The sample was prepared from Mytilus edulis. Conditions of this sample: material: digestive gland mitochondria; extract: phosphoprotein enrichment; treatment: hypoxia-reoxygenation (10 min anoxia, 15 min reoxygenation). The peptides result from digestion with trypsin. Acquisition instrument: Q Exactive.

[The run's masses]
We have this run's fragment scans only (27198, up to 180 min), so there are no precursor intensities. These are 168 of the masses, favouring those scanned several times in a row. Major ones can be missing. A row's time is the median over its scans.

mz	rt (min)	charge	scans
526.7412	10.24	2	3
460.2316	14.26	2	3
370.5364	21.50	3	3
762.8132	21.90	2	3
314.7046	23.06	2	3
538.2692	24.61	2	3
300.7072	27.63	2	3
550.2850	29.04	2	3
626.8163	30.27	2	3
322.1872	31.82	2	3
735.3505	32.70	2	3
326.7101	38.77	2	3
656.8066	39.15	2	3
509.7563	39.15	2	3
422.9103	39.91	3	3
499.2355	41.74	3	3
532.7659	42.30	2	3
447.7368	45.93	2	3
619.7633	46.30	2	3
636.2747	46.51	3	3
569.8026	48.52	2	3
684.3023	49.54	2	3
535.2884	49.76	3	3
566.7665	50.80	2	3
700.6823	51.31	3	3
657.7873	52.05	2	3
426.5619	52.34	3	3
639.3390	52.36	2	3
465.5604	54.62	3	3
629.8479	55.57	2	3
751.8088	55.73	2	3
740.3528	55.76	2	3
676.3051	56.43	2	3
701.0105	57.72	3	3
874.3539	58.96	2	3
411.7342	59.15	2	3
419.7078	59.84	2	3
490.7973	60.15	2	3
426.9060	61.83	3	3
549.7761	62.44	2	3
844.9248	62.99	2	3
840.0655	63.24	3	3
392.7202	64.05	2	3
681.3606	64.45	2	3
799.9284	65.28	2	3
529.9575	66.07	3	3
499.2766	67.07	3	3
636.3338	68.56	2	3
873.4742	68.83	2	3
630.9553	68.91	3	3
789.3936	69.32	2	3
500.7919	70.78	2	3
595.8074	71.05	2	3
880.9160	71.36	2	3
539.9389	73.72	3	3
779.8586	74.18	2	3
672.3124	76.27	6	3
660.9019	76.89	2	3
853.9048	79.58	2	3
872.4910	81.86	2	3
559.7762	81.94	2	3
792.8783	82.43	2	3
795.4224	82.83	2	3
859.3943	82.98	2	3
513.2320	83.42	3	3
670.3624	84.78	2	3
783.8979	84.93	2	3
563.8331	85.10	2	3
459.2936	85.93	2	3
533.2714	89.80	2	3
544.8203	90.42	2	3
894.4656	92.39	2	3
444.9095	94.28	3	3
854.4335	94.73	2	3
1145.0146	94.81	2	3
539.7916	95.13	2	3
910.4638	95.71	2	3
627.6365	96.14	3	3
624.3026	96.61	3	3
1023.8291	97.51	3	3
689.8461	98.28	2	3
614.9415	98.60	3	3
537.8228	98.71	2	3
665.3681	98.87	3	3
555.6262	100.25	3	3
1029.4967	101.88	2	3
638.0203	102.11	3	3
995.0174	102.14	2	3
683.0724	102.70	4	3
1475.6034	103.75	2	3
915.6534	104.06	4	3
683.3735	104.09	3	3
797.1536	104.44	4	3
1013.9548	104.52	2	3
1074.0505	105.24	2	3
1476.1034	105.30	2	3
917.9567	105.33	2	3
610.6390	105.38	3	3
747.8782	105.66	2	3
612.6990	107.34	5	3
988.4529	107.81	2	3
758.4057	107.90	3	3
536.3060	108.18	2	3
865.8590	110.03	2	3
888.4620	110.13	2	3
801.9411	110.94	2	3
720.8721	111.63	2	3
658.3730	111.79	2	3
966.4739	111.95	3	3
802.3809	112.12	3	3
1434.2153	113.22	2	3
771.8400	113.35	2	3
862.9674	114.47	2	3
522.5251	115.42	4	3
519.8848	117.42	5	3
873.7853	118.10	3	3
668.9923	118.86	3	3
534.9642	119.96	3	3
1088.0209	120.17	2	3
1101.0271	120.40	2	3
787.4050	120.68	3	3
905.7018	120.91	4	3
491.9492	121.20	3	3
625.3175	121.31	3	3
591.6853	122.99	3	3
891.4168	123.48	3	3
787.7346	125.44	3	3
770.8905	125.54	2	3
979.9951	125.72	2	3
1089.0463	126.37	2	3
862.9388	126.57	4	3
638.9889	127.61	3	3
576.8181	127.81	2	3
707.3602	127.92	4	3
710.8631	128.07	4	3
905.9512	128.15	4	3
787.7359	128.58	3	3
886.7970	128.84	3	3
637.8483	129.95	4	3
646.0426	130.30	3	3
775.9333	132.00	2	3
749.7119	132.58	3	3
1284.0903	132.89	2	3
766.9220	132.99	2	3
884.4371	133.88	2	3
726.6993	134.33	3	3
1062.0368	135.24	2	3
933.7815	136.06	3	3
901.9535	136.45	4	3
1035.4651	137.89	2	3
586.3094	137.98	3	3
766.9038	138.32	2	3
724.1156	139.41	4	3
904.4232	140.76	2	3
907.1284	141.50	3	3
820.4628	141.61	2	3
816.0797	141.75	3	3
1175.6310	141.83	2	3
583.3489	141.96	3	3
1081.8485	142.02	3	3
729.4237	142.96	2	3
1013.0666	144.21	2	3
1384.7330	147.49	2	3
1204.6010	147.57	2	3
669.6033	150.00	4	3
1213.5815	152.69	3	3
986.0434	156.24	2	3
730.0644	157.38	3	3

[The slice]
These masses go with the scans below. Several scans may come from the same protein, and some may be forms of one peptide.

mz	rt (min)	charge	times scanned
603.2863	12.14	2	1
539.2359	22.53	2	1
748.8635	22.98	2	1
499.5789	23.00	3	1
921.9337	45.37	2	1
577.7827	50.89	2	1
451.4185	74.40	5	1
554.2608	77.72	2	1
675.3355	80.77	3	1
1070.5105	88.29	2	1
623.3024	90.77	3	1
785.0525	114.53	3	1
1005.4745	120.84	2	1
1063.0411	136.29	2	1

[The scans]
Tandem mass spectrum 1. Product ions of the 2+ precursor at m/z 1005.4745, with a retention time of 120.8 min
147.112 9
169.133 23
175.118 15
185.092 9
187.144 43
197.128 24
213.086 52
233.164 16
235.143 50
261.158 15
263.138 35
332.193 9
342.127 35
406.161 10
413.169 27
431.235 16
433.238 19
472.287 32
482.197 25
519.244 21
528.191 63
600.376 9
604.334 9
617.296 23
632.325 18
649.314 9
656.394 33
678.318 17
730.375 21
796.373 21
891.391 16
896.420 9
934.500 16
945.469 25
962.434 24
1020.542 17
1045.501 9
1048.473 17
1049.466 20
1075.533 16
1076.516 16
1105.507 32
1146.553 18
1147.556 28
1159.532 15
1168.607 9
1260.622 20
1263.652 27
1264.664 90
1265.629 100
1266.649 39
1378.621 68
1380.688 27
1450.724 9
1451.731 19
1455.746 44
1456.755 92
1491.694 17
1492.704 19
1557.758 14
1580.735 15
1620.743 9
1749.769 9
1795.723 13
Likeliest peptide: LFEELIC[Carbamidomethyl]C[Carbamidomethyl]SQLGEQQR
Estimated probability: 0.99
Runners-up: none
Source protein: SRGAP (MEDL_34433, A0A8S3SLG4)
Peak annotations:
ion	m/z
y1	175.118
a2	233.164
b2	261.158
y3	431.235
b4	519.244
a5	604.334
y5	617.296
b5	632.325
y6	730.375
y8	945.469
y9	1105.507
y11	1378.621
y12	1491.694
y12 M+1	1492.704
y13	1620.743
y14	1749.769

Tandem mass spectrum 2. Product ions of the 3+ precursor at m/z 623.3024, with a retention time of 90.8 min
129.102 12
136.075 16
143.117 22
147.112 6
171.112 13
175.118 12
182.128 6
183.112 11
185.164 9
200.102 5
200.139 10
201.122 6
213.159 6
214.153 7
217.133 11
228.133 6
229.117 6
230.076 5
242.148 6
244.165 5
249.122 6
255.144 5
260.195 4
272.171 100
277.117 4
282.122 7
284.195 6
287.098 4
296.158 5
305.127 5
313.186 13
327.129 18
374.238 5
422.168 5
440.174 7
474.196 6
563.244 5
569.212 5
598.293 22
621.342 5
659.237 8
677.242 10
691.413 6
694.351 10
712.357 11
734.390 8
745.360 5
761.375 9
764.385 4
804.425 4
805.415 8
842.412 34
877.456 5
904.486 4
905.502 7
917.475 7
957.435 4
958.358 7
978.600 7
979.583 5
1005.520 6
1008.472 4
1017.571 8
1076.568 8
Likeliest peptide: QALLGGGDAQDPFPNDPR
Estimated probability: 0.99
Runners-up: none
Source protein: ARHGDI (MEDL_63988, A0A8S3VBZ6)
Peak annotations:
ion	m/z
y1	175.118
b2	200.102
int LGG	228.133
int GGD	230.076
y2-NH3	255.144
y2	272.171
int LLG	284.195
int GGGD	287.098
b3-NH3	296.158
b3	313.186
int PND	327.129
int FPND	474.196
y5	598.293
b8-H2O	694.351
b8	712.357
y6	745.360
y7	842.412
y8	957.435
b11-H2O	1008.472

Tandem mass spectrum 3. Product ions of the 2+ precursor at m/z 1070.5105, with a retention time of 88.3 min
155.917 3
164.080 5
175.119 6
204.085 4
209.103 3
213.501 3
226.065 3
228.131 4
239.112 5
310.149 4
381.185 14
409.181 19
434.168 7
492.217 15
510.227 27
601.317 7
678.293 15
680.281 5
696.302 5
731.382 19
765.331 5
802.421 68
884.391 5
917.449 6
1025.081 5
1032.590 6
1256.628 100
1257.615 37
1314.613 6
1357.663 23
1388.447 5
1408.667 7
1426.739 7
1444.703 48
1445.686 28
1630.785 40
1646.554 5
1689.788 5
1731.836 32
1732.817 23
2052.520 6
Likeliest peptide: AEAHTWSTPIEDAPSGMLAR
Estimated probability: 0.90
Runners-up: none
Source protein: ARHGDI (MEDL_63988, A0A8S3VBZ6)
Peak annotations:
ion	m/z
y1	175.119
int AH	209.103
int HT	239.112
int AHT	310.149
a4	381.185
b4	409.181
b5-H2O	492.217
b5	510.227
b6-H2O	678.293
b6	696.302
y7	731.382
b7-H2O	765.331
y8	802.421
b8	884.391
y9	917.449
y12	1256.628
y13	1357.663
y14	1444.703
y15	1630.785
y16	1731.836

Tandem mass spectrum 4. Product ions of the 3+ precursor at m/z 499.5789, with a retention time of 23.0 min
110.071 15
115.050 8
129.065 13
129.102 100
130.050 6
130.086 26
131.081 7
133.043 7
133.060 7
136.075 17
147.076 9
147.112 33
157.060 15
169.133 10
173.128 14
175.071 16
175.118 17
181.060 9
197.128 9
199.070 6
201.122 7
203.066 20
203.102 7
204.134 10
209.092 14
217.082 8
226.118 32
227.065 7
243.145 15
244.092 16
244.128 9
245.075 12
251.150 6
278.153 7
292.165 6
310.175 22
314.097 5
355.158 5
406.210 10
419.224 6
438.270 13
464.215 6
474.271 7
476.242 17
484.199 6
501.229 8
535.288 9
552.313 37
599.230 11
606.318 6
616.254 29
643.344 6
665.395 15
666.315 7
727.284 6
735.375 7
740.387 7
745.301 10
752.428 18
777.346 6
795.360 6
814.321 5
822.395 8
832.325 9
Likeliest peptide: KDQEDESLNKYK
Estimated probability: 0.99
Runners-up: none
Source protein: ARHGDI (MEDL_63988, A0A8S3VBZ6)
Peak annotations:
ion	m/z
y1-H2O	129.102
y1-NH3	130.086
imm(Y)	136.075
y2-NH3++	147.076
y1	147.112
int SL-CO	173.128
int ES-H2O	199.070
int SL	201.122
int ES	217.082
b2-H2O	226.118
int ED-H2O	227.065
int NK	243.145
int DQ	244.092
b2	244.128
int ED	245.075
y2-H2O	292.165
y2	310.175
b3-NH3	355.158
int NKY	406.210
y3	438.270
b4-NH3	484.199
b4	501.229
y4-NH3	535.288
y4	552.313
b5-NH3	599.230
b5	616.254
y5	665.395
b6-H2O	727.284
b6	745.301
y6	752.428
b7-H2O	814.321
b7	832.325

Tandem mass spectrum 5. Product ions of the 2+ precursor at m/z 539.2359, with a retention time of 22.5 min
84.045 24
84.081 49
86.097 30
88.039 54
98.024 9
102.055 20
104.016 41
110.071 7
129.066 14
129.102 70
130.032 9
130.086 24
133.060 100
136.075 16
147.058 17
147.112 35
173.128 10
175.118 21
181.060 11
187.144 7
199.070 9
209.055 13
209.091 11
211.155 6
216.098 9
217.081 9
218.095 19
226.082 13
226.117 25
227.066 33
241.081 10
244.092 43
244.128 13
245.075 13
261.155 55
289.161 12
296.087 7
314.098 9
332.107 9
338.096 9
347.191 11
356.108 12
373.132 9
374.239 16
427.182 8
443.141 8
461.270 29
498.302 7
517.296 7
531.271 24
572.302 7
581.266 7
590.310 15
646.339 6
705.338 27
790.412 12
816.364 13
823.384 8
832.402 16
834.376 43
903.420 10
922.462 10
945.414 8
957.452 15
Likeliest peptide: DQEDESLNK
Estimated probability: 0.99
Runners-up: none
Source protein: ARHGDI (MEDL_63988, A0A8S3VBZ6)
Peak annotations:
ion	m/z
imm(E-H2O)	84.045
imm(K-NH3)	84.081
imm(L/I)	86.097
a1	88.039
imm(E)	102.055
y1-H2O	129.102
y1-NH3	130.086
y1	147.112
a2	216.098
b2-H2O	226.082
b2-NH3	227.066
b2	244.092
y2-NH3	244.128
y2	261.155
int DES-H2O	314.098
int DES	332.107
b3-NH3	356.108
b3	373.132
y3	374.239
y4	461.270
y5-H2O	572.302
y5	590.310
y6	705.338
y7-H2O	816.364
y7	834.376
y8-NH3	945.414

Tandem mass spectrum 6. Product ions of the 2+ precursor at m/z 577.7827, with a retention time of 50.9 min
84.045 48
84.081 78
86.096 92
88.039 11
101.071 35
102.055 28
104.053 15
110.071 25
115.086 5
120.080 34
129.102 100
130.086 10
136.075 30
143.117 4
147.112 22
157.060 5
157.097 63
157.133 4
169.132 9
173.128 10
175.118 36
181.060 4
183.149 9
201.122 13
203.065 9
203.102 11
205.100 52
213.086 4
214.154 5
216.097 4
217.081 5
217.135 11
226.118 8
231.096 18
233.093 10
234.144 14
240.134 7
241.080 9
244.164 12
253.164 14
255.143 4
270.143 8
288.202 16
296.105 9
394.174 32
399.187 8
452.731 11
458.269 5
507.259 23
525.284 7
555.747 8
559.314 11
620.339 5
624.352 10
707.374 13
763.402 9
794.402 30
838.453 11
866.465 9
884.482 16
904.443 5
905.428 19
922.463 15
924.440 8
Likeliest peptide: TMQSSLLC[Carbamidomethyl]SK
Estimated probability: 0.99
Runners-up: none
Source protein: PPP1R3 (MEDL_40199, A0A8S3TDC3)
Peak annotations:
ion	m/z
imm(Q-NH3)	84.045
imm(K-NH3)	84.081
imm(L/I)	86.096
imm(Q)	101.071
imm(M)	104.053
y1-H2O	129.102
y1-NH3	130.086
y1	147.112
a2	205.100
b2	233.093
y2	234.144
y3	394.174
y8-H2O++	452.731
y4	507.259
y5	620.339
y6	707.374
y7	794.402
y8-H2O	904.443
y8-NH3	905.428
y8	922.463

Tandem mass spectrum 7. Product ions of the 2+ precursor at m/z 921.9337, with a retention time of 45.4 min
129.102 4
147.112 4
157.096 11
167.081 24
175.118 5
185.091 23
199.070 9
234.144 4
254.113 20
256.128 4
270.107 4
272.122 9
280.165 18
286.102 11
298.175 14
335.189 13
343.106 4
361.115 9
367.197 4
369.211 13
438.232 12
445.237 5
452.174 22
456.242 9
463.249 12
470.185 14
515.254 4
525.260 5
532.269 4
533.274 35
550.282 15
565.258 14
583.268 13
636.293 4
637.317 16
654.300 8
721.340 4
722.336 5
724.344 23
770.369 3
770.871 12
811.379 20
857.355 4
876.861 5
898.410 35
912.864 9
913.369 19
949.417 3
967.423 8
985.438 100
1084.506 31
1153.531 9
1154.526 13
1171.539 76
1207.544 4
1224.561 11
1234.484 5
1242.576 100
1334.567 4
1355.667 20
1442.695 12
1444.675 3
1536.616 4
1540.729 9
Likeliest peptide: ESSPSIASVSSSSSSQTSK
Estimated probability: 0.99
Runners-up: none
Source protein: SRGAP (MEDL_34433, A0A8S3SLG4)
Peak annotations:
ion	m/z
y1-H2O	129.102
y1	147.112
int SP-CO	157.096
int SP-H2O	167.081
int SP	185.091
b2-H2O	199.070
y2	234.144
int SSP-H2O	254.113
int SSP	272.122
int PSI-H2O	280.165
b3-H2O	286.102
int PSI	298.175
y3	335.189
int PSIA	369.211
y4-H2O	445.237
int PSIAS	456.242
y4	463.249
b5-H2O	470.185
y5-H2O	532.269
y5	550.282
b6-H2O	583.268
y6	637.317
b7-H2O	654.300
y7	724.344
y16++	770.369
y8	811.379
y9	898.410
y10-H2O	967.423
y10	985.438
y11	1084.506
y12-H2O	1153.531
y12-NH3	1154.526
y12	1171.539
y13-H2O	1224.561
y13	1242.576
y14	1355.667
y15	1442.695

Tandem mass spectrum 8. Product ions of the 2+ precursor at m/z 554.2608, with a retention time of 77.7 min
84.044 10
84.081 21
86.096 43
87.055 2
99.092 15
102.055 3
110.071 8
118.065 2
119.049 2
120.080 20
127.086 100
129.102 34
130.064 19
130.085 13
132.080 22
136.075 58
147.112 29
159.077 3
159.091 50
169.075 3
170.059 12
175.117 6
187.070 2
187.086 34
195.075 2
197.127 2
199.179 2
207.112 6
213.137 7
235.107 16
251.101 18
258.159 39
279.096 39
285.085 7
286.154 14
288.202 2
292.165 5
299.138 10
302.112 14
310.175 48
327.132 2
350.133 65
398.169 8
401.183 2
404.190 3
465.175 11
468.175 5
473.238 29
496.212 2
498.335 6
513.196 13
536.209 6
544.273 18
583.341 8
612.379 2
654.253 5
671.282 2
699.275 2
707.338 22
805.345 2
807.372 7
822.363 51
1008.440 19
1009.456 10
Likeliest peptide: VWDYAYYK
Estimated probability: 0.99
Runners-up: none
Source protein: PrlC (MEDL_62017, A0A8S3UXM1)
Peak annotations:
ion	m/z
imm(K-NH3)	84.081
y1-H2O	129.102
y1-NH3	130.085
imm(Y)	136.075
y1	147.112
imm(W)	159.091
a2	258.159
b2	286.154
y2-H2O	292.165
y2	310.175
int DYA	350.133
int YAY	398.169
b3	401.183
int WDY	465.175
y3	473.238
y7-NH3++	496.212
int DYAY	513.196
int WDYA	536.209
y4	544.273
y5	707.338
y6	822.363
y7	1008.440

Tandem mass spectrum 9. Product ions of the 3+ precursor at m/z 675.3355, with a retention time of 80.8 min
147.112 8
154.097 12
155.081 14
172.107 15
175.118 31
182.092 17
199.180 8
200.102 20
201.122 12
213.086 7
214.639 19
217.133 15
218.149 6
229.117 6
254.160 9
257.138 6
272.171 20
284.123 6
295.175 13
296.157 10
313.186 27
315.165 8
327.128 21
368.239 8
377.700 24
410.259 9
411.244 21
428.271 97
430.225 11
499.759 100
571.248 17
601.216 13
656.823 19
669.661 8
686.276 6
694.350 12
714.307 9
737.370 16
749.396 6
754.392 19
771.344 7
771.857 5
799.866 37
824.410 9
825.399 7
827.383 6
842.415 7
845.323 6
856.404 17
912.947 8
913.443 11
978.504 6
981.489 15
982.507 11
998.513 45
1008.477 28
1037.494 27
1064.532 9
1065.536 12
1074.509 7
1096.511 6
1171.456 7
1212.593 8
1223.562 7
Relative to scan 2, the neutral mass is about 156.10 Da heavier. Recurring here: that scan's b2, b3 and y1. Moved by the same mass: scan 2's y2 to 428.271 (y3 here), y5 to 754.392 (y6 here), y7 to 998.513 (y8 here).
Likeliest peptide: QALLGGGDAQDPFPNDPRR
Estimated probability: 0.99
Runners-up: none
Source protein: ARHGDI (MEDL_63988, A0A8S3VBZ6)
Peak annotations:
ion	m/z
a2	172.107
y1	175.118
b2-H2O	182.092
b2	200.102
int DP	213.086
y3++	214.639
int PR	254.160
b3-H2O	295.175
b3-NH3	296.157
b3	313.186
int PND	327.128
y6++	377.700
y3-H2O	410.259
y3-NH3	411.244
y3	428.271
y8++	499.759
int PFPND	571.248
y11++	656.823
precursor-NH3+++	669.661
b8-H2O	694.350
y6-NH3	737.370
y6	754.392
y15++	799.866
y16++	856.404
y17++	912.947
y17++ M+1	913.443
y8-NH3	981.489
y8	998.513
b11-H2O	1008.477
y9-NH3	1096.511

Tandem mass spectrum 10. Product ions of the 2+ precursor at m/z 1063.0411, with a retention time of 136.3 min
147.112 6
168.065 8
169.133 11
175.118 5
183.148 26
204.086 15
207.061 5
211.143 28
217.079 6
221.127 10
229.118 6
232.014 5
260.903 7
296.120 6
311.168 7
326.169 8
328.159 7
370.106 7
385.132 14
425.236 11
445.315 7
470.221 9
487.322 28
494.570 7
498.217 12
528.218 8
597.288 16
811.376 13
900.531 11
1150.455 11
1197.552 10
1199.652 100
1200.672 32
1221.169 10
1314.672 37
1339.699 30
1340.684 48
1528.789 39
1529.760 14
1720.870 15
Likeliest peptide: GDDPLVDVDPSDINSVAGVLK
Estimated probability: 0.90
Runners-up: none
Source protein: SRGAP (MEDL_34433, A0A8S3SLG4)
Peak annotations:
ion	m/z
y1	147.112
int PL-CO	183.148
int PL	211.143
int DI	229.118
int DPL	326.169
b4	385.132
int DPLV	425.236
a5	470.221
y5	487.322
b5	498.217
b6	597.288
b8	811.376
y12	1199.652
y13	1314.672
y15	1528.789

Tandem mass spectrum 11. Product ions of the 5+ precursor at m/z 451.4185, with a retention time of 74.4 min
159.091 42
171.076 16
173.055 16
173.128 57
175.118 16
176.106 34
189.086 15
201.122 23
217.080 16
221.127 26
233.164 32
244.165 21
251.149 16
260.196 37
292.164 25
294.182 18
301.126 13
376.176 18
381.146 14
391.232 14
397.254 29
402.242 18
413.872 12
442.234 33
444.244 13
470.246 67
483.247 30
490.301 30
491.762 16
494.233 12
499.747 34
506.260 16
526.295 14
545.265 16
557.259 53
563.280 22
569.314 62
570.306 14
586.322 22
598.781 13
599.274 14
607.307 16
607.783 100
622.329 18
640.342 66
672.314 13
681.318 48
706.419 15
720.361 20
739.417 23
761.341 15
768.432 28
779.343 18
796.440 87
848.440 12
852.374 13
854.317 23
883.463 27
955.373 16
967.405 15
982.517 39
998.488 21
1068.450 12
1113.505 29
Likeliest peptide: GDYKVESLFTDDDKNEHLK
Estimated probability: 0.99
Runners-up: none
Source protein: ARHGDI (MEDL_63988, A0A8S3VBZ6)
Peak annotations:
ion	m/z
b2	173.055
int SL-CO	173.128
y4+++	176.106
int ES-CO	189.086
int SL	201.122
int ES	217.080
int HL	251.149
y2	260.196
int YK	292.164
int YKV	391.232
y3	397.254
y7++	442.234
int KVES	444.244
int NEHL	494.233
y8++	499.747
int DYKV	506.260
y4	526.295
b5-H2O	545.265
y9++	557.259
b5	563.280
y10-H2O++	598.781
y10-NH3++	599.274
y10++	607.783
y5-H2O	622.329
y5	640.342
y11-H2O++	672.314
y11++	681.318
b7-H2O	761.341
y6	768.432
y7	883.463
y8	998.488
y9	1113.505

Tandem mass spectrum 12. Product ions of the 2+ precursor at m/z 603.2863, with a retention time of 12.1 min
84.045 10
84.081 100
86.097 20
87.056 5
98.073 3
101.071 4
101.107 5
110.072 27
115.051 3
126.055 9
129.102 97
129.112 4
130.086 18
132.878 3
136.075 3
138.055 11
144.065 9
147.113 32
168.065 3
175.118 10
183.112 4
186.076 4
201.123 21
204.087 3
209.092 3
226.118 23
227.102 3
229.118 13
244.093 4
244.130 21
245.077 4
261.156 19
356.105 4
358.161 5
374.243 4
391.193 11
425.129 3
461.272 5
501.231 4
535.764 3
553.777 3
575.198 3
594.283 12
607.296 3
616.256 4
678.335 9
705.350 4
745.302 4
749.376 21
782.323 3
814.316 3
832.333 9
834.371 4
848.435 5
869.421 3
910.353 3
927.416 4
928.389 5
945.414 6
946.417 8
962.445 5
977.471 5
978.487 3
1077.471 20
Compared with scan 5, the neutral mass is about 128.10 Da heavier. The peaks in common include scan 5's y1, y2, y3 and y4. Shifted by that mass: scan 5's b3 to 501.231 (b4 here).
Likeliest peptide: KDQEDESLNK
Estimated probability: 0.99
Runners-up: none
Source protein: ARHGDI (MEDL_63988, A0A8S3VBZ6)
Peak annotations:
ion	m/z
imm(E-H2O)	84.045
imm(K-NH3)	84.081
imm(L/I)	86.097
imm(N)	87.056
imm(Q)	101.071
a1	101.107
y1-H2O	129.102
y1-NH3	130.086
y1	147.113
b2-H2O	226.118
b2-NH3	227.102
b2	244.130
y2	261.156
y3	374.243
y4	461.272
b4	501.231
precursor-H2O++	594.283
b5	616.256
b6	745.302
b7-H2O	814.316
b7	832.333
b8-NH3	928.389
b8	945.414
y8	962.445
y9	1077.471

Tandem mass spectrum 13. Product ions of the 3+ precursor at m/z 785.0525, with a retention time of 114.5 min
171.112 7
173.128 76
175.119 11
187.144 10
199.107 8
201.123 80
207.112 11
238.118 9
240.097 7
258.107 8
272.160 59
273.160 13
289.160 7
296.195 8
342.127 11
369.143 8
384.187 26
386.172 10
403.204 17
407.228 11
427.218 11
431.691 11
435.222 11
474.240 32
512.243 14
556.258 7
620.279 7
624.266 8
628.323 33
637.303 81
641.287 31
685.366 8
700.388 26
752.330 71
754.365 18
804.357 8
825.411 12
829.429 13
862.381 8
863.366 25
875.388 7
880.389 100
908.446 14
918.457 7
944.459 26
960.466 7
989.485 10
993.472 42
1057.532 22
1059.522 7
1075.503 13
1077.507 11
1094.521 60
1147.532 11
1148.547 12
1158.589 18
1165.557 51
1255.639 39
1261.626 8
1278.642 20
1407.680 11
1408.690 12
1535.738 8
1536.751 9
Likeliest peptide: TVAYPSAQQELATLQDYANNR
Estimated probability: 0.99
Runners-up: none
Source protein: PrlC (MEDL_62017, A0A8S3UXM1)
Peak annotations:
ion	m/z
int VA	171.112
a2	173.128
y1	175.119
b2	201.123
int QE-H2O	240.097
int QE	258.107
b3	272.160
y2	289.160
int PSAQ	384.187
y3	403.204
a4	407.228
y7-H2O++	431.691
b4	435.222
y4	474.240
int PSAQQ	512.243
y5-NH3	620.279
y5	637.303
int PSAQQE	641.287
y6	752.330
y7-H2O	862.381
y7-NH3	863.366
y7	880.389
y8	993.472
b10	1075.503
y9	1094.521
y10	1165.557
y11	1278.642
y12	1407.680
y12 M+1	1408.690
y13	1535.738
y13 M+1	1536.751

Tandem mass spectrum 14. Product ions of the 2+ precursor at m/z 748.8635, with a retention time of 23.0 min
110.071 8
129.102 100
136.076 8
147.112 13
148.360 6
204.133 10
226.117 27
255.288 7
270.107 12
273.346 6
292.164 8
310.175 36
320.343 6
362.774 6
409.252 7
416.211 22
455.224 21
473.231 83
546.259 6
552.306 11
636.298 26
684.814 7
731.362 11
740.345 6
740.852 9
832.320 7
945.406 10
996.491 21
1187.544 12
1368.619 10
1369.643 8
The same neutral mass as scan 4, in a different charge state and at about the same time. Recurring here: that scan's b7, y1, y2 and y4.
Likeliest peptide: KDQEDESLNKYK
Estimated probability: 0.99
Runners-up: none
Source protein: ARHGDI (MEDL_63988, A0A8S3VBZ6)
Peak annotations:
ion	m/z
y1-H2O	129.102
imm(Y)	136.076
y1	147.112
b2-H2O	226.117
y2-H2O	292.164
y2	310.175
y4	552.306
y11++	684.814
precursor-NH3++	740.345
precursor-NH3++ M+1	740.852
b7	832.320
b8	945.406
y8	996.491
b10	1187.544
y11	1368.619

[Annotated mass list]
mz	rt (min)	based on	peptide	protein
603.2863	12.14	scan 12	KDQEDESLNK	ARHGDI (A0A8S3VBZ6)
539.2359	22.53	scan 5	DQEDESLNK	ARHGDI (A0A8S3VBZ6)
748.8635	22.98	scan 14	KDQEDESLNKYK	ARHGDI (A0A8S3VBZ6)
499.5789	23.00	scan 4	KDQEDESLNKYK	ARHGDI (A0A8S3VBZ6)
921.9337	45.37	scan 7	ESSPSIASVSSSSSSQTSK	SRGAP (A0A8S3SLG4)
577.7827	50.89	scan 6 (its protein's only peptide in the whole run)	TMQSSLLC[Carbamidomethyl]SK	PPP1R3 (A0A8S3TDC3) (rests on one peptide)
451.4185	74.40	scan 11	GDYKVESLFTDDDKNEHLK	ARHGDI (A0A8S3VBZ6)
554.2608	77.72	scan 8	VWDYAYYK	PrlC (A0A8S3UXM1)
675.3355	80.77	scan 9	QALLGGGDAQDPFPNDPRR	ARHGDI (A0A8S3VBZ6)
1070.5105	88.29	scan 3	AEAHTWSTPIEDAPSGMLAR	ARHGDI (A0A8S3VBZ6)
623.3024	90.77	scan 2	QALLGGGDAQDPFPNDPR	ARHGDI (A0A8S3VBZ6)
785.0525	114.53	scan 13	TVAYPSAQQELATLQDYANNR	PrlC (A0A8S3UXM1)
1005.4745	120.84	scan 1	LFEELIC[Carbamidomethyl]C[Carbamidomethyl]SQLGEQQR	SRGAP (A0A8S3SLG4)
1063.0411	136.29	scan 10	GDDPLVDVDPSDINSVAGVLK	SRGAP (A0A8S3SLG4)

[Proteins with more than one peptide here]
- Scans 1, 7 and 10: 3 peptides of SRGAP (MEDL_34433, A0A8S3SLG4). These scans cover residues 145-165, 180-195 and 421-439 of its 744 residues.
- Scans 2, 3, 4, 5, 9, 11, 12 and 14: 7 peptides of ARHGDI (MEDL_63988, A0A8S3VBZ6). These scans cover residues 37-67 and 185-223 of its 235 residues.
- Scans 8 and 13: 2 peptides of PrlC (MEDL_62017, A0A8S3UXM1). These scans cover residues 217-237 and 246-253 of its 262 residues.